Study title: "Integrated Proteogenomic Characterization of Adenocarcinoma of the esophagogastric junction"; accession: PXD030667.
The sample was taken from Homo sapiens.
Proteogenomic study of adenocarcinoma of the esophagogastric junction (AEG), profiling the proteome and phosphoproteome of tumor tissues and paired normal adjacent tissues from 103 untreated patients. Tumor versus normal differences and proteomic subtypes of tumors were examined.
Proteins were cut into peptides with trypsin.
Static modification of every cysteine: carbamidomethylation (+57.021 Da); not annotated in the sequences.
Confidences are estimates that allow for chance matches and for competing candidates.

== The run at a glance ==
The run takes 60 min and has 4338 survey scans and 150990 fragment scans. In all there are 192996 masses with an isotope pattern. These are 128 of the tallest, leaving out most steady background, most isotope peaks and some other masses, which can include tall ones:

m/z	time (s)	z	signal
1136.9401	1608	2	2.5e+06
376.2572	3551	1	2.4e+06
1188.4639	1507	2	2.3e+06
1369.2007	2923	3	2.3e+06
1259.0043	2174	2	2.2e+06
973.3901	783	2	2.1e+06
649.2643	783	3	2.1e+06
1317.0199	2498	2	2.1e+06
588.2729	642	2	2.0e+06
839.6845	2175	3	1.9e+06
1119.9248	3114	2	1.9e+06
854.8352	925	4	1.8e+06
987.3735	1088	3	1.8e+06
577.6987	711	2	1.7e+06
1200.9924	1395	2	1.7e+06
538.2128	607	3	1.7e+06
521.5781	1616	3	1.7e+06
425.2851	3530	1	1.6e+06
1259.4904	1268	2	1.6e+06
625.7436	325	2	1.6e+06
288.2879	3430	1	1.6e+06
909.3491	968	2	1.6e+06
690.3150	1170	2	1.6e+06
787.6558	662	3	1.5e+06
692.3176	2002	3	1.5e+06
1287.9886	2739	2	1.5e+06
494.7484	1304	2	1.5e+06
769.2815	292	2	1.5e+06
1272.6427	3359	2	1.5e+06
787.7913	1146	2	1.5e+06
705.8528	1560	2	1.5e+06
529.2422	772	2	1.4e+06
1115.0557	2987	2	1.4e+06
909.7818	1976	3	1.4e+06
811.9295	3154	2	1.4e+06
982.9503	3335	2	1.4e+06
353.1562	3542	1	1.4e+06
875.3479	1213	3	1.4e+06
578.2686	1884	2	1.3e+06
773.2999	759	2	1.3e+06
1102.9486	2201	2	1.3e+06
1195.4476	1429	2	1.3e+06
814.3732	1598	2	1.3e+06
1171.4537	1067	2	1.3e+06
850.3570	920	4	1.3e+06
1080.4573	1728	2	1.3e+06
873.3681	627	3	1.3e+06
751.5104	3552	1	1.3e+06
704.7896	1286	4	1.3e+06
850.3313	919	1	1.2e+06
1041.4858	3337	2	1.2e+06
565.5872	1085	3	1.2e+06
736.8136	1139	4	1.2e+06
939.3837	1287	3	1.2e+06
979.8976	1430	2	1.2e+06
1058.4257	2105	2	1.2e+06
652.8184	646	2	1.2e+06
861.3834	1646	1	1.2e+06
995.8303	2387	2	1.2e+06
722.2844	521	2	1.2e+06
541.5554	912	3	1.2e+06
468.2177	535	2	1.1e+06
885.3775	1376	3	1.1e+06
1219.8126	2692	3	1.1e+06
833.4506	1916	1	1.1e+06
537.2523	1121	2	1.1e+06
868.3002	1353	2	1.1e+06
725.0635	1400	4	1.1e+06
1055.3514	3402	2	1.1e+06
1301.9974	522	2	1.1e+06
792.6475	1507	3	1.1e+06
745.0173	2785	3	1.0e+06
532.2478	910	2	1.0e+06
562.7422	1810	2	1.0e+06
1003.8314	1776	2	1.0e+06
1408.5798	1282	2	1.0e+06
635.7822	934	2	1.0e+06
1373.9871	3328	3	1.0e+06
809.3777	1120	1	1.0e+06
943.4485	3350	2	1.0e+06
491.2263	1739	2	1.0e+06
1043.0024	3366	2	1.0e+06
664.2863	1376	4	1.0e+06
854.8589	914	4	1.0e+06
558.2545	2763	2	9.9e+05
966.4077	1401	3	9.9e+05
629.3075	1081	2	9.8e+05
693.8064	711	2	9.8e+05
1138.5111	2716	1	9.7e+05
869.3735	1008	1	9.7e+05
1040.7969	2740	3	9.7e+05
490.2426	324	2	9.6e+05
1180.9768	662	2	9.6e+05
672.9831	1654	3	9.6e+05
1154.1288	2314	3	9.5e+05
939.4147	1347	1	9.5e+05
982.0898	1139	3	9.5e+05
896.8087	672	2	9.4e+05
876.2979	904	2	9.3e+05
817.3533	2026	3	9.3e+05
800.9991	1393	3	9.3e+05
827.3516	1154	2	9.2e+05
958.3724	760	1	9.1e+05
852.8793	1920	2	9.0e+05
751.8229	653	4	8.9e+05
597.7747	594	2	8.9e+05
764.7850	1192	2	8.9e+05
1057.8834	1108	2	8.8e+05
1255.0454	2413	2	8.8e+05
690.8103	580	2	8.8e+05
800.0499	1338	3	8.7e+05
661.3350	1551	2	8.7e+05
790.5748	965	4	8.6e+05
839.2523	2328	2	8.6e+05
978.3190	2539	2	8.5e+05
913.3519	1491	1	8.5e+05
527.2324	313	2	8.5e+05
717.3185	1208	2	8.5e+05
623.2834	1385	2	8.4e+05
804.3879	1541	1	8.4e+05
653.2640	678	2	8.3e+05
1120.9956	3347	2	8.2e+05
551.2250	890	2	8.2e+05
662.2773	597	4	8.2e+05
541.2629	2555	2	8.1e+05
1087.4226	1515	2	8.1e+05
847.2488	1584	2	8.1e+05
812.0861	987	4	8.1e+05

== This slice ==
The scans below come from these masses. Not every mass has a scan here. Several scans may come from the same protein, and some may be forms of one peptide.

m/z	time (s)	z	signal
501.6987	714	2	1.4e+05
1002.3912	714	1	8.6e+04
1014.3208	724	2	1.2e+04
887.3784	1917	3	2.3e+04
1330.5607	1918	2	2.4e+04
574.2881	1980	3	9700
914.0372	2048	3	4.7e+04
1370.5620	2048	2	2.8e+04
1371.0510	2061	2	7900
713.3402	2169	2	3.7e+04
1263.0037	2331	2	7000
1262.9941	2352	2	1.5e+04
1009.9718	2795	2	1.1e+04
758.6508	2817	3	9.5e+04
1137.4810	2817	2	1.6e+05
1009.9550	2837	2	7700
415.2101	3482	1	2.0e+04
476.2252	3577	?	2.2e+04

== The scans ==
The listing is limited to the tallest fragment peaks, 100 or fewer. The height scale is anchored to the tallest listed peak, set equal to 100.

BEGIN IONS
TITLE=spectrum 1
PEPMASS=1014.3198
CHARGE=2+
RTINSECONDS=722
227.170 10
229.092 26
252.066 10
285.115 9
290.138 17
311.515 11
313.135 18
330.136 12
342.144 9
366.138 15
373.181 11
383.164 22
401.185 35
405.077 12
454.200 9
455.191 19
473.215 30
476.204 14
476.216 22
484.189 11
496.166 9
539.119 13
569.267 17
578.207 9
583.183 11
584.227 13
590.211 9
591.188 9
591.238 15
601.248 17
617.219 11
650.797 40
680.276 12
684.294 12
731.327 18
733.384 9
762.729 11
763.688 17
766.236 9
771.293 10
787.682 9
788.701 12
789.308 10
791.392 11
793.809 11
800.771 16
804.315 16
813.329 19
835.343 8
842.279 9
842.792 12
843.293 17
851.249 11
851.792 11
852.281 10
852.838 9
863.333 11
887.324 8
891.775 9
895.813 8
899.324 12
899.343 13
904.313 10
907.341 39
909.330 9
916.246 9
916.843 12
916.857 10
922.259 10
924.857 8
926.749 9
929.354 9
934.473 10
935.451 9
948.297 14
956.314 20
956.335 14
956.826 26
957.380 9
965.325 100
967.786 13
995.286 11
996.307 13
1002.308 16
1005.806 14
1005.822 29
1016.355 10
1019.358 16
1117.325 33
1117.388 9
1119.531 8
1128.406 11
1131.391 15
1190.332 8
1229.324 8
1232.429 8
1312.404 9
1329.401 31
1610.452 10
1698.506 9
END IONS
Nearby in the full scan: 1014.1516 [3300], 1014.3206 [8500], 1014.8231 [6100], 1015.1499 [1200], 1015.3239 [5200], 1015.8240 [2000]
Call: NNTAAET(ph)EDDES(ph)DGEDR
Confidence in the match: 0.99
Assignments: 229.092 -> b2, 330.136 -> b3, 373.181 -> a4, 383.164 -> b4-H2O, 401.185 -> b4, 454.200 -> b5-H2O, 455.191 -> b5-NH3, 476.216 -> y4, 584.227 -> b6-NH3, 591.238 -> y5, 601.248 -> b6, 684.294 -> b7-H3PO4, 789.308 -> y7-H3PO4, 800.771 -> y14-H3PO4 2+, 813.329 -> b8-H3PO4, 891.775 -> y15-NH3 2+, 904.313 -> y8-H3PO4, 948.297 -> y16-H2O 2+, 965.325 -> precursor-H3PO4 2+, 1002.308 -> y8, 1005.806 -> precursor-NH3 2+, 1019.358 -> y9-H3PO4, 1117.325 -> y9, 1229.324 -> y10-NH3, 1329.401 -> y11-H3PO4, 1610.452 -> y13-NH3, 1698.506 -> y14

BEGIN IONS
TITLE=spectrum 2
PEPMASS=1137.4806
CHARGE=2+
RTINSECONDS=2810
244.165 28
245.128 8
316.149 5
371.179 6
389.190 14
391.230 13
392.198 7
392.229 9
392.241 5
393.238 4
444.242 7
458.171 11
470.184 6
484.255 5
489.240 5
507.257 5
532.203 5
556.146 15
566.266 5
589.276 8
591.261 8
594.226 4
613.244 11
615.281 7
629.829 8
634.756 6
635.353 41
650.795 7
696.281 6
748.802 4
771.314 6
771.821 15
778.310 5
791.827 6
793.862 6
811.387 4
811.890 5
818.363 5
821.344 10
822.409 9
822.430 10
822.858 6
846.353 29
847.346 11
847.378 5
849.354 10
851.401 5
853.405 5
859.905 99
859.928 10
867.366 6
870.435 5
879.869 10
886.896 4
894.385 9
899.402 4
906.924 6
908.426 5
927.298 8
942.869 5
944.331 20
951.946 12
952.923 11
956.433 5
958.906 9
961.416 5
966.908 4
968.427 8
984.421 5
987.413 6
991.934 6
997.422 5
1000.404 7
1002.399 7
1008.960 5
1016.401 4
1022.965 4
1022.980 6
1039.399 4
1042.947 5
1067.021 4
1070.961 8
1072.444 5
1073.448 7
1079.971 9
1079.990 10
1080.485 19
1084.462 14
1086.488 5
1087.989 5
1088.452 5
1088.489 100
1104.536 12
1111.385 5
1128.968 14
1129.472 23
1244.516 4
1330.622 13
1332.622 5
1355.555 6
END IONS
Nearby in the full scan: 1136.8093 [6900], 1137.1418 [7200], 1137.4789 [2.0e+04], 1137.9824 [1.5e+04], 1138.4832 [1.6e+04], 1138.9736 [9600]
Call: CLS(ph)DPGPHPEPGEGEPFFPK
Confidence in the match: 0.90
Assignments: 244.165 -> y2, 245.128 -> PF internal, 389.190 -> PGPH internal, 391.230 -> y3, 392.198 -> PFF internal, 458.171 -> b4-H3PO4, 470.184 -> PGEGE internal, 556.146 -> b4, 635.353 -> y5, 771.314 -> b15-H3PO4 2+, 811.387 -> y15 2+, 811.890 -> y15 2+ iso1, 846.353 -> b8-H3PO4, 851.401 -> y16-NH3 2+, 859.905 -> y16 2+, 908.426 -> y17-H2O 2+, 944.331 -> b8, 951.946 -> y18-H3PO4 2+, 966.908 -> b18-H3PO4 2+, 1072.444 -> b10-H3PO4, 1073.448 -> b10-H3PO4 iso1, 1088.489 -> precursor-H3PO4 2+, 1104.536 -> y10, 1128.968 -> precursor-NH3 2+, 1129.472 -> precursor-NH3 2+ iso1, 1330.622 -> y12, 1355.555 -> b13-H3PO4

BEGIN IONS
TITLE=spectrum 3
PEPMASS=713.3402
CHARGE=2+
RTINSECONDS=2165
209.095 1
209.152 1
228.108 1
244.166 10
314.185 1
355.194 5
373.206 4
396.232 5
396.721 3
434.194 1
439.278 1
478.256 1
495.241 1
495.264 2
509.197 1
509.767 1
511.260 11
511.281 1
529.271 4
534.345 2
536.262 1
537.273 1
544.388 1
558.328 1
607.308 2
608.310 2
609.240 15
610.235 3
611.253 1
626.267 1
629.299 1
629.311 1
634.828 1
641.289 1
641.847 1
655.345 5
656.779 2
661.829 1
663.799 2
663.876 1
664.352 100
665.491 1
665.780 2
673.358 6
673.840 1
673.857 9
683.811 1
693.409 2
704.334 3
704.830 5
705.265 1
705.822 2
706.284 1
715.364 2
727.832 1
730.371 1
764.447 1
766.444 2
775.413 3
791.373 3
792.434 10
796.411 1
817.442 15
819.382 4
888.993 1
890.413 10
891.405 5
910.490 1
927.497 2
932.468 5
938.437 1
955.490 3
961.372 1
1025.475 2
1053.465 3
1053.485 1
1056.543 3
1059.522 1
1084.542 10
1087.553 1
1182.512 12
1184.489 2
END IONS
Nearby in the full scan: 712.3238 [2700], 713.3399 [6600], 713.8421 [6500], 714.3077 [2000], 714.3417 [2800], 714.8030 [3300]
Call: RIGS(ph)DPLAYEPK
Confidence in the match: 0.99
Assignments: 244.166 -> y2, 355.194 -> y3-H2O, 373.206 -> y3, 396.232 -> b4-H3PO4, 396.721 -> b8-H3PO4 2+, 478.256 -> b9-H3PO4 2+, 511.260 -> b5-H3PO4, 536.262 -> y4, 607.308 -> y5, 608.310 -> b6-H3PO4, 609.240 -> b5, 664.352 -> precursor-H3PO4 2+, 704.334 -> precursor-H2O 2+, 704.830 -> precursor-NH3 2+, 706.284 -> b6, 792.434 -> b8-H3PO4, 817.442 -> y7, 819.382 -> b7, 890.413 -> b8, 932.468 -> y8, 955.490 -> b9-H3PO4, 1025.475 -> a9, 1053.485 -> b9, 1084.542 -> b10-H3PO4, 1182.512 -> b10

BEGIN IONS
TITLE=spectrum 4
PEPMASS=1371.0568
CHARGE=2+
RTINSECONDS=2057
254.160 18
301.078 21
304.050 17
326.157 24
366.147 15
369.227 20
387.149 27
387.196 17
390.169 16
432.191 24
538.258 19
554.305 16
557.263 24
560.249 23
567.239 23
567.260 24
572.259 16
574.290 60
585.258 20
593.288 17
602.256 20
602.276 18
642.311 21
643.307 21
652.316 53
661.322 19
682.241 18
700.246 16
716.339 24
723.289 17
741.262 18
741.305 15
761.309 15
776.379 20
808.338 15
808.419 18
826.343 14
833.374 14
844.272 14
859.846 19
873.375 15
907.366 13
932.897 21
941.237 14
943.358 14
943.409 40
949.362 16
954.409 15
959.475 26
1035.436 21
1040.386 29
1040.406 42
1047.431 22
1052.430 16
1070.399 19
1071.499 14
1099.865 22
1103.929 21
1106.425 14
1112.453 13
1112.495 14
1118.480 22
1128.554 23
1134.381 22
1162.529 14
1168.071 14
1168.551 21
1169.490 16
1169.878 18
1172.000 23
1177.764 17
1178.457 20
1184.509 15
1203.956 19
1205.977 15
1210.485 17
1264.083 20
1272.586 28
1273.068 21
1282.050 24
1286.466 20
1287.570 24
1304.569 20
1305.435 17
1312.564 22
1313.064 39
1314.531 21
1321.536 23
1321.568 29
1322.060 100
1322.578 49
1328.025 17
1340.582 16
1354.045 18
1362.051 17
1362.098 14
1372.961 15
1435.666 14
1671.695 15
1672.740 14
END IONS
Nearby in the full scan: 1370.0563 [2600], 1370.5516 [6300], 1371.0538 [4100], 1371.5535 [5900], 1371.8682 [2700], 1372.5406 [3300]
Call: S(ph)KETSSPGTDDVFTPAPSDS(ph)PSSQR as its M+1 isotope
Confidence in the match: 0.30
Alternatives: S(ph)KETSSPGTDDVFT(ph)PAPSDSPSSQR as its M+1 isotope - 0.20; S(ph)KETSSPGTDDVFTPAPS(ph)DSPSSQR as its M+1 isotope - 0.10
Assignments (best match): 557.263 -> y5-NH3, 574.290 -> y5, 602.276 -> b6-H3PO4, 643.307 -> y6-H3PO4, 682.241 -> b6-H2O, 700.246 -> b6, 723.289 -> y6-H2O, 741.305 -> y6, 943.358 -> y8, 1040.406 -> y9, 1070.399 -> b10, 1210.485 -> b23-H2O 2+, 1321.568 -> precursor-H3PO4 2+, 1322.060 -> precursor-H3PO4 2+ iso1, 1362.051 -> precursor-NH3 2+

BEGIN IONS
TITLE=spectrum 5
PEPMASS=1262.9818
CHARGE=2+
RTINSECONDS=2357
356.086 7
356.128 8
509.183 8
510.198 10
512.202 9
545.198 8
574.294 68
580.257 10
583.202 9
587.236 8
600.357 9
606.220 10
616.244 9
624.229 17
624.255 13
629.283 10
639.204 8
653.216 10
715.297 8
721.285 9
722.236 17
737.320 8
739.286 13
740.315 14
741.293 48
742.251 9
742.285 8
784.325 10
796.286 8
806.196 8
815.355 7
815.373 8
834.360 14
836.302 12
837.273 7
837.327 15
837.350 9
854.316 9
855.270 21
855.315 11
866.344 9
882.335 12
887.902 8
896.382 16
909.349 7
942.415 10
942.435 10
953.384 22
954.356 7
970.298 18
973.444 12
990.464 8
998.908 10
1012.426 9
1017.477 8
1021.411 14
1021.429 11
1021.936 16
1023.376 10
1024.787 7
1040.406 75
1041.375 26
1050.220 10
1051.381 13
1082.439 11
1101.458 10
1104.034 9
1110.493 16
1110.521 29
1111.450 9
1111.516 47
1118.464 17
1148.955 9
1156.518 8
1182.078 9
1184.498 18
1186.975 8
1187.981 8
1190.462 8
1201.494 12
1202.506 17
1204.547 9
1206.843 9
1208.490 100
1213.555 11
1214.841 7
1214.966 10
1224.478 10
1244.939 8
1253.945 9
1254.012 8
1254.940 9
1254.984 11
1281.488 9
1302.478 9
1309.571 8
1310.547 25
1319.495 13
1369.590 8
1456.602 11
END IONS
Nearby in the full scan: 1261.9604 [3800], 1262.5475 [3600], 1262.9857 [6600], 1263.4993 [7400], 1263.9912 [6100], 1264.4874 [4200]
Call: ETSS(ph)PGTDDVFTPAPSDS(ph)PSSQR
Confidence in the match: 0.60
Alternatives: ETS(ph)SPGTDDVFTPAPSDS(ph)PSSQR - 0.20; ET(ph)SSPGTDDVFTPAPSDS(ph)PSSQR - 0.05
Assignments (best match): 356.086 -> TSS(ph) internal, 574.294 -> y5, 639.204 -> b6, 722.236 -> b7-H2O, 741.293 -> y6, 837.273 -> b8-H2O, 855.270 -> b8, 942.435 -> y9-H3PO4, 970.298 -> b9, 1012.426 -> y19-NH3 2+, 1023.376 -> y9-NH3, 1040.406 -> y9, 1051.381 -> b10-H2O, 1110.521 -> y11-H3PO4, 1111.450 -> y10, 1118.464 -> b11-H3PO4, 1190.462 -> y11-H2O, 1208.490 -> y11, 1456.602 -> y13

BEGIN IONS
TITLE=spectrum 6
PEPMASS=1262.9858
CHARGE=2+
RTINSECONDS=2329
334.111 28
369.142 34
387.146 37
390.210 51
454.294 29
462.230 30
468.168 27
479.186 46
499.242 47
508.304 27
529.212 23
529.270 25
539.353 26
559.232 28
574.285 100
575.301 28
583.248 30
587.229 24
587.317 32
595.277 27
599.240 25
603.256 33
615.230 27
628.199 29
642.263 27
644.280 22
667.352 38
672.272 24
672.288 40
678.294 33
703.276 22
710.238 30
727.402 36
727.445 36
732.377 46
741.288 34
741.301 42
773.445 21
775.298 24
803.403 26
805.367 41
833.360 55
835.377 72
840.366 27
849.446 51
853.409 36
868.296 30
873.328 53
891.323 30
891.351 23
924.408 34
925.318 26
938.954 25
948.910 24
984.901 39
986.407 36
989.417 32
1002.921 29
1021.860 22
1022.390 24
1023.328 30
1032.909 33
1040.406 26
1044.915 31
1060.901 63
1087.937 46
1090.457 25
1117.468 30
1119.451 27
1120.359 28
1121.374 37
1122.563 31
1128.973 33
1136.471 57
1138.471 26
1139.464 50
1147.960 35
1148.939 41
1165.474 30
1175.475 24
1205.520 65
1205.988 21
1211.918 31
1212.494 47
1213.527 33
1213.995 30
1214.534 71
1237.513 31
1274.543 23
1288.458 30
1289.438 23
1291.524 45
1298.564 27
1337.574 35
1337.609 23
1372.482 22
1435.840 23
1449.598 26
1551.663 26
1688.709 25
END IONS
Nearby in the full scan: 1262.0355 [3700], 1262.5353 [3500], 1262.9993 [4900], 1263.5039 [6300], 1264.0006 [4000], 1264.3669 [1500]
Call: ETSSPGTDDVFTPAPS(ph)DS(ph)PSSQR
Confidence in the match: 0.95
Assignments: 387.146 -> b4-H2O, 390.210 -> y3, 559.232 -> b6, 574.285 -> y5, 642.263 -> b7-H2O, 741.288 -> y6, 775.298 -> b8, 925.318 -> y8-H3PO4, 989.417 -> b10, 1022.390 -> y9-H3PO4, 1023.328 -> y8, 1060.901 -> y19 2+, 1120.359 -> y9, 1136.471 -> b11, 1147.960 -> y21 2+, 1213.995 -> precursor-H3PO4 2+, 1237.513 -> b12, 1288.458 -> y11, 1291.524 -> y12-H3PO4, 1372.482 -> y12-NH3

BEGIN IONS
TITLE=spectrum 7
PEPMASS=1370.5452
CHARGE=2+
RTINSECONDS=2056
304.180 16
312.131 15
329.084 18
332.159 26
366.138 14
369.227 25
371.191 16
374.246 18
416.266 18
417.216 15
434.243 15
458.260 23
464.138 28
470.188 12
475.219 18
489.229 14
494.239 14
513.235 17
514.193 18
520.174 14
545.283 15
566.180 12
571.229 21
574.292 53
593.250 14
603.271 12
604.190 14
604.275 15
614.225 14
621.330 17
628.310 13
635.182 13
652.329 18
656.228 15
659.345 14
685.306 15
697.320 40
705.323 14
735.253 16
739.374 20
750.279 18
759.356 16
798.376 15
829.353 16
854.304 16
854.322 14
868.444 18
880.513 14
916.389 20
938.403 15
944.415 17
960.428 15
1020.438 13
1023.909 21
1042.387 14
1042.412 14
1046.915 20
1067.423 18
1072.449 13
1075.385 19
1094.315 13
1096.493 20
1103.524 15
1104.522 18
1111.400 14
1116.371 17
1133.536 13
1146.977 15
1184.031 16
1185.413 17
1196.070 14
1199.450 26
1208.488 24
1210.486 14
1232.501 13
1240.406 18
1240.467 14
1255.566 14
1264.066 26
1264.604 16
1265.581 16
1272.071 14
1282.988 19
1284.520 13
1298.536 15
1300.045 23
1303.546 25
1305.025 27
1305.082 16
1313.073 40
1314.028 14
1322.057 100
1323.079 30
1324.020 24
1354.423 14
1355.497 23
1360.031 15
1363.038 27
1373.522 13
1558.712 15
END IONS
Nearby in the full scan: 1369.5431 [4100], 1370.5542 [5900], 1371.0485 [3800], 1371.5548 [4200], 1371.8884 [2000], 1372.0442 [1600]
Call: S(ph)KETSSPGTDDVFTPAPSDS(ph)PSSQR
Confidence in the match: 0.35
Alternatives: S(ph)KETSSPGTDDVFT(ph)PAPSDSPSSQR - 0.05; S(ph)KETSSPGTDDVFTPAPS(ph)DSPSSQR - 0.05
Assignments (best match): 574.292 -> y5, 854.322 -> b8, 1075.385 -> b20-NH3 2+, 1185.413 -> b11, 1208.488 -> y11

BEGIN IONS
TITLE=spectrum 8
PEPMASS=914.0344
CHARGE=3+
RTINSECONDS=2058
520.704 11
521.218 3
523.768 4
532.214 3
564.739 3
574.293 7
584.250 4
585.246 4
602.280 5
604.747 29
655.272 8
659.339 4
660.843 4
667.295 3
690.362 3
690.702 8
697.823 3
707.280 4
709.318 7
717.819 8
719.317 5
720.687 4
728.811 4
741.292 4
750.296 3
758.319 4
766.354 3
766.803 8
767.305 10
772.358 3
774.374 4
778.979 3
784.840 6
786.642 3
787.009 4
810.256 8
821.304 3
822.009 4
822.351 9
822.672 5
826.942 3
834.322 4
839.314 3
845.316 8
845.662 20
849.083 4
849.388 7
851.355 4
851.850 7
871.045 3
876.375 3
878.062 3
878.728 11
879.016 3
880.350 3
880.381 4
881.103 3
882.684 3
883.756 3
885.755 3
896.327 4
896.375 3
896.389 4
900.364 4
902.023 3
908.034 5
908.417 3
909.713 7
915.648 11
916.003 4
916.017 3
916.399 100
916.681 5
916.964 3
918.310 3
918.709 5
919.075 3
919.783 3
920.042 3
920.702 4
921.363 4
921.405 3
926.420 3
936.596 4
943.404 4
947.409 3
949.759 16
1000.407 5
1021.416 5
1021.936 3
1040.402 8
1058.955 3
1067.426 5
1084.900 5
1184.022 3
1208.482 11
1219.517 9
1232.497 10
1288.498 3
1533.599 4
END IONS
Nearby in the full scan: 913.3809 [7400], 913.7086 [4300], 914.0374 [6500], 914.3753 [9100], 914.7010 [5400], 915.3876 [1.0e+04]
Call: SKETSS(ph)PGTDDVFTPAPSDS(ph)PSSQR
Confidence in the match: 0.35
Alternatives: S(ph)KETSSPGTDDVFTPAPSDS(ph)PSSQR - 0.30; SKETS(ph)SPGTDDVFTPAPSDS(ph)PSSQR - 0.15; SKET(ph)SSPGTDDVFTPAPSDS(ph)PSSQR - 0.05
Assignments (best match): 520.704 -> y9 2+, 574.293 -> y5, 602.280 -> b6-H3PO4, 604.747 -> y11 2+, 655.272 -> y12 2+, 667.295 -> b13-H3PO4 2+, 707.280 -> b13-H2O 2+, 717.819 -> b14-H3PO4 2+, 728.811 -> y13 2+, 741.292 -> y6, 766.354 -> b15-H3PO4 2+, 766.803 -> b14 2+, 767.305 -> b14 2+ iso1, 908.034 -> precursor-H2O 3+, 1000.407 -> b19 2+, 1040.402 -> y9, 1208.482 -> y11

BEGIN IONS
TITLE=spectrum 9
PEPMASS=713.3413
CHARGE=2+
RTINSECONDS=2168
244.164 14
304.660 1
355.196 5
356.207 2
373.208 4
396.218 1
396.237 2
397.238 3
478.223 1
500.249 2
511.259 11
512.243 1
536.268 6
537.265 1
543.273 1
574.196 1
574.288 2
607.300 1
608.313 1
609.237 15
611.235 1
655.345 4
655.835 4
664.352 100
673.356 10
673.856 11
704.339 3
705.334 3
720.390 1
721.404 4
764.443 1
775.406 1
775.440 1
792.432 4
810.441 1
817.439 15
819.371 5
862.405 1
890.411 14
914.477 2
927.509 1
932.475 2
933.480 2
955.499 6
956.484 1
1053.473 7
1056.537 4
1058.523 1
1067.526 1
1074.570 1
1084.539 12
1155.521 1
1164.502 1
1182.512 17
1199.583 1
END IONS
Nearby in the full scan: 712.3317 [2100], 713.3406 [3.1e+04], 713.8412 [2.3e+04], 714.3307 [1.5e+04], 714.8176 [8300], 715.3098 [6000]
The same precursor as scan 3 and at about the same time. The peaks in common include scan 3's b9, b10, y2, y3, y4, y5, y7 and y8.
Call: RIGS(ph)DPLAYEPK
Confidence in the match: 0.99
Assignments: 244.164 -> y2, 304.660 -> b6-H3PO4 2+, 355.196 -> y3-H2O, 373.208 -> y3, 396.237 -> b4-H3PO4, 511.259 -> b5-H3PO4, 536.268 -> y4, 574.288 -> PLAYE internal, 607.300 -> y5, 608.313 -> b6-H3PO4, 609.237 -> b5, 664.352 -> precursor-H3PO4 2+, 704.339 -> precursor-H2O 2+, 720.390 -> y6, 792.432 -> b8-H3PO4, 817.439 -> y7, 819.371 -> b7, 890.411 -> b8, 932.475 -> y8, 933.480 -> y8 iso1, 955.499 -> b9-H3PO4, 1053.473 -> b9, 1084.539 -> b10-H3PO4, 1164.502 -> b10-H2O, 1182.512 -> b10

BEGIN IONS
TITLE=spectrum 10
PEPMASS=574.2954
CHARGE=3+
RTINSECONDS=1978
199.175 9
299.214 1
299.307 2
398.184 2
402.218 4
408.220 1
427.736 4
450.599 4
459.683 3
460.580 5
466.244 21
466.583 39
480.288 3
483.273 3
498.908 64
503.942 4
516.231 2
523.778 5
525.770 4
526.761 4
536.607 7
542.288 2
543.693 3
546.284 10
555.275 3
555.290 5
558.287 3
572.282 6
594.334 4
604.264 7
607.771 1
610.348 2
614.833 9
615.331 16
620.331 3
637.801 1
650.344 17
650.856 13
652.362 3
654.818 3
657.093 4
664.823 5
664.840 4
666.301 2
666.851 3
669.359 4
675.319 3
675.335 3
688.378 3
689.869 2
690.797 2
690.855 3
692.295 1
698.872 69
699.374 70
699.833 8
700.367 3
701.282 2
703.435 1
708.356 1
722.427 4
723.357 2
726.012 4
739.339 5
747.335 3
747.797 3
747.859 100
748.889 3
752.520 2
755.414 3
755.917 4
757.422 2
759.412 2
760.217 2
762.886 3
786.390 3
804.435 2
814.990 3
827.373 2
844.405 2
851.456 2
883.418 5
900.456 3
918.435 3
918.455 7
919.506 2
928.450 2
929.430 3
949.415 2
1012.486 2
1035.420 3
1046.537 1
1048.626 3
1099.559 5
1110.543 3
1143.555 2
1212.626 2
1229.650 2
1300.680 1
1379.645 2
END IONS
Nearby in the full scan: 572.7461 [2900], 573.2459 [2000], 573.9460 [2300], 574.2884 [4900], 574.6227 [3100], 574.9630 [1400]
Call: ILPALS(ph)KDKEEEIR
Confidence in the match: 0.99
Assignments: 199.175 -> a2, 402.218 -> b7 2+, 498.908 -> y12 3+, 523.778 -> b9 2+, 546.284 -> y4, 558.287 -> y9-H3PO4 2+, 614.833 -> y10-H3PO4 2+, 650.344 -> y11-H3PO4 2+, 654.818 -> y10-H2O 2+, 675.319 -> y5, 675.335 -> b6, 692.295 -> PALS(ph)KD internal, 698.872 -> y12-H3PO4 2+, 699.374 -> y12-H3PO4 2+ iso1, 739.339 -> y12-NH3 2+, 747.859 -> y12 2+, 755.414 -> y13-H3PO4 2+, 755.917 -> y13-H3PO4 2+ iso1, 786.390 -> y6-NH3, 900.456 -> b8-H2O, 918.435 -> y7, 918.455 -> b8, 1046.537 -> y8, 1379.645 -> y11-H2O

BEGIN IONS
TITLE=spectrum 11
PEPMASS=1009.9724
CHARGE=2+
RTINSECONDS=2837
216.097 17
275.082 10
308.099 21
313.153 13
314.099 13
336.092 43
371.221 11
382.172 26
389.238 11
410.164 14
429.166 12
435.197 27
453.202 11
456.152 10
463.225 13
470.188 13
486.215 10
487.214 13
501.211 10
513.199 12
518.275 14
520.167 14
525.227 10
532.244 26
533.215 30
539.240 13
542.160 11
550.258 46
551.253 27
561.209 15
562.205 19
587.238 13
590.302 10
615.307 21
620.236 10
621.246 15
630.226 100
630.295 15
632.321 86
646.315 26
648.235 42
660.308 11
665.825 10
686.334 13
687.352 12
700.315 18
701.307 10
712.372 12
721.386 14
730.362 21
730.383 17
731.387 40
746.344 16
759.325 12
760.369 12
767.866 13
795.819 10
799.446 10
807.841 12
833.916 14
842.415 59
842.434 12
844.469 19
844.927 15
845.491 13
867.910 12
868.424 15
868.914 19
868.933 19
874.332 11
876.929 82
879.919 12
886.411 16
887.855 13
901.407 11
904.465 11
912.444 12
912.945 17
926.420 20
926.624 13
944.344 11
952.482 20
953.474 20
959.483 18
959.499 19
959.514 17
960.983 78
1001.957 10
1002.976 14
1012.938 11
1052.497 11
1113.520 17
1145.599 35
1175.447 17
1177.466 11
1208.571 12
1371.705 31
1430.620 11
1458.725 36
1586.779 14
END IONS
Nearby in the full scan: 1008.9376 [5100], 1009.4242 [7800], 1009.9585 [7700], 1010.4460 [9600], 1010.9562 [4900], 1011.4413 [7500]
Call: PAS(ph)PQSPESVDLVNEELK
Confidence in the match: 0.99
Assignments: 216.097 -> QS internal, 308.099 -> a3, 336.092 -> b3, 371.221 -> y3-H2O, 389.238 -> y3, 463.225 -> b5-H3PO4, 486.215 -> NEEL internal, 518.275 -> y4, 539.240 -> PQSPE internal, 550.258 -> b6-H3PO4, 561.209 -> b5, 615.307 -> y5-NH3, 620.236 -> a6, 630.226 -> b6-H2O, 632.321 -> y5, 648.235 -> b6, 731.387 -> y6, 833.916 -> y15-NH3 2+, 842.434 -> y15 2+, 844.469 -> y7, 874.332 -> b8, 876.929 -> y16-H3PO4 2+, 912.444 -> y17-H3PO4 2+, 912.945 -> y17-H3PO4 2+ iso1, 944.344 -> b9-NH3, 959.499 -> y8, 960.983 -> precursor-H3PO4 2+, 1145.599 -> y10, 1175.447 -> b11, 1371.705 -> y12, 1458.725 -> y13, 1586.779 -> y14

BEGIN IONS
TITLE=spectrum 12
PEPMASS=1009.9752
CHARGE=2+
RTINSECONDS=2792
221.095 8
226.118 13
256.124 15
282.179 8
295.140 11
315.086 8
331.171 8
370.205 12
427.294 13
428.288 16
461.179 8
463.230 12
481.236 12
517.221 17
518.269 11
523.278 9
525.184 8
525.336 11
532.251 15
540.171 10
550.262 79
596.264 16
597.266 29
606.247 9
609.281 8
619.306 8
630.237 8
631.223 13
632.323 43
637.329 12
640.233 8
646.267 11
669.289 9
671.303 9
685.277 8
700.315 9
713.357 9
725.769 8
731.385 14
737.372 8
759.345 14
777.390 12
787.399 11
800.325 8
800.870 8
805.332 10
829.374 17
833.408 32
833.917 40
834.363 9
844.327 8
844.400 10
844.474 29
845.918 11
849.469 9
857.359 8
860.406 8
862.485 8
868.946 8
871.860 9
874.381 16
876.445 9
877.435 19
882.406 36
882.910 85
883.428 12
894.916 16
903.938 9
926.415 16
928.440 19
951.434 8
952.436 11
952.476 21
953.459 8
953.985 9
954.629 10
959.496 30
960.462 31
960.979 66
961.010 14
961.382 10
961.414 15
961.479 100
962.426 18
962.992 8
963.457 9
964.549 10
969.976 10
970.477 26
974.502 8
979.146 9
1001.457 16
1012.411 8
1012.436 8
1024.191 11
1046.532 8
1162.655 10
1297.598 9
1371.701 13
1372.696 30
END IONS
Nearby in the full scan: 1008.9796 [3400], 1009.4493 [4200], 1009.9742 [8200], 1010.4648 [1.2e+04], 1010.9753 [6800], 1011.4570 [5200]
The same precursor as scan 11. A modification may sit on another residue here, which would move the fragments between the two sites. Shared peaks include scan 11's y5, y6, y7, y8 and y12.
Call: PASPQS(ph)PESVDLVNEELK
Confidence in the match: 0.90
Assignments: 463.230 -> b5-H2O, 481.236 -> b5, 550.262 -> b6-H3PO4, 630.237 -> b6-H2O, 631.223 -> b6-NH3, 632.323 -> y5, 731.385 -> y6, 833.408 -> y15-H3PO4 2+, 844.474 -> y7, 882.406 -> y15 2+, 952.436 -> y17-H2O 2+, 959.496 -> y8, 960.979 -> precursor-H3PO4 2+, 961.382 -> b9, 1001.457 -> precursor-NH3 2+, 1371.701 -> y12

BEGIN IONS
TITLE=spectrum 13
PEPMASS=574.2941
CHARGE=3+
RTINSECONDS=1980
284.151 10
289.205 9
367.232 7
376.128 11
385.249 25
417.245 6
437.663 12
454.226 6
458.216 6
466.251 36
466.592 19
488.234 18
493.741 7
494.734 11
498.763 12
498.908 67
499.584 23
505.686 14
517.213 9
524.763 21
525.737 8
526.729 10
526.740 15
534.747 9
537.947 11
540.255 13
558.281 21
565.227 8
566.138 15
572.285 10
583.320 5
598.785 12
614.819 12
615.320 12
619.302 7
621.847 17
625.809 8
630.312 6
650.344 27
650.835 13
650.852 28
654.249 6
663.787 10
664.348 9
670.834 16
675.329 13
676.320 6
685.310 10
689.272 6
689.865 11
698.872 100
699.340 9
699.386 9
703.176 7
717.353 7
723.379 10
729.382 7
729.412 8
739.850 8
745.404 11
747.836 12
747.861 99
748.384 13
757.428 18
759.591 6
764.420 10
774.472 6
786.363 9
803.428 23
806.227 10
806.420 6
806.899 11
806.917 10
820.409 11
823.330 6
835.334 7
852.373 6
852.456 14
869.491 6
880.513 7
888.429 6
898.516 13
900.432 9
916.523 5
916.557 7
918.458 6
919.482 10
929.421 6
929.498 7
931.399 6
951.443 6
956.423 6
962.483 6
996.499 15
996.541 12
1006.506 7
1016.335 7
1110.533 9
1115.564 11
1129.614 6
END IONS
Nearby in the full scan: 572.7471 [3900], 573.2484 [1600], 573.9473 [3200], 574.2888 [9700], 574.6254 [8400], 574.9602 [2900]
The same precursor as scan 10 and at about the same time. Shared peaks include that scan's b8, y5, y12 2+ and y12 3+.
Call: ILPALS(ph)KDKEEEIR
Confidence in the match: 0.99
Assignments: 417.245 -> y3, 498.908 -> y12 3+, 558.281 -> y9-H3PO4 2+, 614.819 -> y10-H3PO4 2+, 615.320 -> y10-H3PO4 2+ iso1, 650.344 -> y11-H3PO4 2+, 675.329 -> y5, 698.872 -> y12-H3PO4 2+, 699.340 -> y11 2+, 717.353 -> b12 2+, 747.861 -> y12 2+, 803.428 -> b7, 900.432 -> y7-H2O, 918.458 -> b8, 1115.564 -> y9-H3PO4

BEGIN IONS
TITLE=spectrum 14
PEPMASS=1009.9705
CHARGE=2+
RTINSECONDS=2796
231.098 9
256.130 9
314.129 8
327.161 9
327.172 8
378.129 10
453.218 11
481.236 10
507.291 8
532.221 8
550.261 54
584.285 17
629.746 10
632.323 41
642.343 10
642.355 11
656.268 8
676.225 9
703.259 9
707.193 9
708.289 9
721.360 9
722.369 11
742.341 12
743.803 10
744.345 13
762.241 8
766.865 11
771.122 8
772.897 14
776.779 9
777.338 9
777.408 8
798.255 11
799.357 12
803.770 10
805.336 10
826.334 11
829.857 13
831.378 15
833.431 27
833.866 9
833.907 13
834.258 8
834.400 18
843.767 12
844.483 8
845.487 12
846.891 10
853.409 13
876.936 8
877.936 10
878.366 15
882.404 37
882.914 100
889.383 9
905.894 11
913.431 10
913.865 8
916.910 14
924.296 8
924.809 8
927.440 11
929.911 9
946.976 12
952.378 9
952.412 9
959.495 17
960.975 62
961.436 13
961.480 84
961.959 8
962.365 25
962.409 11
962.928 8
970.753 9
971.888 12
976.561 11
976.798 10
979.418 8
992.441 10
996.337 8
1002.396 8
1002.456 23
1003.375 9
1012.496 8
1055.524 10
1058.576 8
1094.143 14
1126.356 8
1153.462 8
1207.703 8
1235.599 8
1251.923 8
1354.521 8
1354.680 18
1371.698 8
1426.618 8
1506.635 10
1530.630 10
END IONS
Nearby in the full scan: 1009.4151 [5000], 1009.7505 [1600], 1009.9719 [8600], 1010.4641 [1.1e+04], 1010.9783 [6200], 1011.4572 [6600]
Same precursor as scan 11. A modification may sit on another residue here, which would move the fragments between the two sites. Recurring here: scan 11's y5, y7, y8 and y12.
Call: PASPQS(ph)PESVDLVNEELK
Confidence in the match: 0.98
Assignments: 256.130 -> b3, 481.236 -> b5, 550.261 -> b6-H3PO4, 632.323 -> y5, 833.431 -> y15-H3PO4 2+, 833.866 -> y14 2+, 844.483 -> y7, 876.936 -> y16-H3PO4 2+, 882.404 -> y15 2+, 916.910 -> y16-H2O 2+, 959.495 -> y8, 960.975 -> precursor-H3PO4 2+, 961.436 -> y17 2+, 961.480 -> precursor-H3PO4 2+ iso1, 1058.576 -> y9, 1354.680 -> y12-NH3, 1371.698 -> y12

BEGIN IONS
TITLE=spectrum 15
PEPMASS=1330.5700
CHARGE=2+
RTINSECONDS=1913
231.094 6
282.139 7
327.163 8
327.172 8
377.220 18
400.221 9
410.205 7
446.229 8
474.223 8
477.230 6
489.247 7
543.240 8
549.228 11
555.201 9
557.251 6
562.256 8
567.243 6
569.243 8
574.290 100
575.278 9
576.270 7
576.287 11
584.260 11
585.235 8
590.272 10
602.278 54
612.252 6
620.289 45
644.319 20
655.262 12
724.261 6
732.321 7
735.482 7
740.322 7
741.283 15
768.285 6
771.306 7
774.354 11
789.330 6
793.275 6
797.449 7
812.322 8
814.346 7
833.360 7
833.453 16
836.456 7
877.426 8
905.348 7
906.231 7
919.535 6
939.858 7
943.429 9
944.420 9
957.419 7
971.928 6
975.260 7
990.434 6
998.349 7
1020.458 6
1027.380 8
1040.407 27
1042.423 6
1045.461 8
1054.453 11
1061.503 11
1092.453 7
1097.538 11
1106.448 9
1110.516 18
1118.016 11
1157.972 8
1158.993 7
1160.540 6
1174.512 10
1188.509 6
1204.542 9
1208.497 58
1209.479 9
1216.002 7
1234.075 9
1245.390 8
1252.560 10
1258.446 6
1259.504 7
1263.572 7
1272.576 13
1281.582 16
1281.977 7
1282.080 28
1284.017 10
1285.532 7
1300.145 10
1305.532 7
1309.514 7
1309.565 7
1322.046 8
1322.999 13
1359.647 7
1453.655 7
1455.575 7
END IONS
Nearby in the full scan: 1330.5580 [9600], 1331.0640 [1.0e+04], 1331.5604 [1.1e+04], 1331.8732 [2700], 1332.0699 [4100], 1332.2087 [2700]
Call: SKETSSPGTDDVFTPAPSDS(ph)PSSQR
Confidence in the match: 0.85
Assignments: 327.163 -> b3-H2O, 446.229 -> b4, 574.290 -> y5, 602.278 -> b6-H2O, 620.289 -> b6, 655.262 -> y12 2+, 724.261 -> y6-NH3, 741.283 -> y6, 774.354 -> b8, 971.928 -> y19-H3PO4 2+, 990.434 -> b10, 1040.407 -> y9, 1092.453 -> b21 2+, 1110.516 -> y11-H3PO4, 1204.542 -> b12, 1208.497 -> y11, 1281.582 -> precursor-H3PO4 2+, 1282.080 -> precursor-H3PO4 2+ iso1, 1309.565 -> y12, 1322.046 -> precursor-NH3 2+

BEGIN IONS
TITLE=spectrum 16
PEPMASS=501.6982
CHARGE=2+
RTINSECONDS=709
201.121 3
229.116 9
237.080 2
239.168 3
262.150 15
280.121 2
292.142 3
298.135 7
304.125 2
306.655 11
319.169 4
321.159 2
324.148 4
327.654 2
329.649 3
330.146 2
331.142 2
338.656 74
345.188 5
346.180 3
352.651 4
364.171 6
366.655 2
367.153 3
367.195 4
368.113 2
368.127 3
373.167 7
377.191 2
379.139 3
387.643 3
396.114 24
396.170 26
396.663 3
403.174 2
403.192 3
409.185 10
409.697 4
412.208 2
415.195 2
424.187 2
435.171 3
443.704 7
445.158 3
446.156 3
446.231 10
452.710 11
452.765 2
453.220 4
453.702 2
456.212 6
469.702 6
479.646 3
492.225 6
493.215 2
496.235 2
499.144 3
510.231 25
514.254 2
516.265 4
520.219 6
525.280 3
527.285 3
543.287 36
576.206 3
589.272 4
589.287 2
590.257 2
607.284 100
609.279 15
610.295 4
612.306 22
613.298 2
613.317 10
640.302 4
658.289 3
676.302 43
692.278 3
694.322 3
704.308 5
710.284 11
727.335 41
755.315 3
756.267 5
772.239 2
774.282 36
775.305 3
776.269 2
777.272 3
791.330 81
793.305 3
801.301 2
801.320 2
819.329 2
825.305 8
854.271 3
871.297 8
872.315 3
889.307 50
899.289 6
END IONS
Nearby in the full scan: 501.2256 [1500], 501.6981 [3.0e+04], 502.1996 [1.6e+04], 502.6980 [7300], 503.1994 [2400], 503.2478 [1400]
Call: LDS(ph)PTM(ox)SR
Confidence in the match: 0.99
Assignments: 201.121 -> a2, 229.116 -> b2, 262.150 -> y2, 298.135 -> b3-H3PO4, 338.656 -> y6-H3PO4 2+, 345.188 -> y3-CH4SO, 387.643 -> y6 2+, 396.114 -> b3, 396.170 -> y7-H3PO4 2+, 409.185 -> y3, 445.158 -> y7 2+, 446.231 -> y4-CH4SO, 452.710 -> precursor-H3PO4 2+, 469.702 -> precursor-CH4SO 2+, 492.225 -> y4-H2O, 496.235 -> b5-H3PO4, 510.231 -> y4, 543.287 -> y5-CH4SO, 576.206 -> b5-H2O, 589.272 -> y5-H2O, 590.257 -> y5-NH3, 607.284 -> y5, 676.302 -> y6-H3PO4, 710.284 -> y6-CH4SO, 756.267 -> y6-H2O, 774.282 -> y6, 791.330 -> y7-H3PO4, 825.305 -> y7-CH4SO, 871.297 -> y7-H2O, 889.307 -> y7

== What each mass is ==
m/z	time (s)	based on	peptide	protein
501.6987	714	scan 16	LDS(ph)PTM(ox)SR	SLC9A1
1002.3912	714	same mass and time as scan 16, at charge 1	LDS(ph)PTM(ox)SR	SLC9A1
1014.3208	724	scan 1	NNTAAET(ph)EDDES(ph)DGEDR	NIPBL
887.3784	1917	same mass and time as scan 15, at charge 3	SKETSSPGTDDVFTPAPSDS(ph)PSSQR	SLC9A1
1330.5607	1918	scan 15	SKETSSPGTDDVFTPAPSDS(ph)PSSQR	SLC9A1
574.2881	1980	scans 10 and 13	ILPALS(ph)KDKEEEIR	SLC9A1
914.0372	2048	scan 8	SKETSS(ph)PGTDDVFTPAPSDS(ph)PSSQR (site uncertain)	SLC9A1
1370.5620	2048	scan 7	S(ph)KETSSPGTDDVFTPAPSDS(ph)PSSQR (only a guess)	SLC9A1, if the peptide is right
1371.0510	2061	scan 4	S(ph)KETSSPGTDDVFTPAPSDS(ph)PSSQR as its M+1 isotope (only a guess)	SLC9A1, if the peptide is right
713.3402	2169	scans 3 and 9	RIGS(ph)DPLAYEPK	SLC9A1
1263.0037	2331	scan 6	ETSSPGTDDVFTPAPS(ph)DS(ph)PSSQR	SLC9A1
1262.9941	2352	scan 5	ETSS(ph)PGTDDVFTPAPSDS(ph)PSSQR (site uncertain)	SLC9A1
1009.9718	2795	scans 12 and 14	PASPQS(ph)PESVDLVNEELK	SLC9A1
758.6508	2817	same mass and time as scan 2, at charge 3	CLS(ph)DPGPHPEPGEGEPFFPK	SLC9A1
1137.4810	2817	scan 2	CLS(ph)DPGPHPEPGEGEPFFPK	SLC9A1
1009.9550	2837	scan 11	PAS(ph)PQSPESVDLVNEELK	SLC9A1
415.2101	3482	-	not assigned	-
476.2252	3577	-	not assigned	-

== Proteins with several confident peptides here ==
- Scans 2, 3, 5, 6, 8, 9, 10, 11, 12, 13, 14, 15 and 16: 7 peptides of Sodium/hydrogen exchanger 1 (SLC9A1, P19634). These scans cover residues 619-632, 691-698, 700-711, 721-738, 766-790 and 794-813 of its 815 residues. Scans 4 and 7 may belong here too.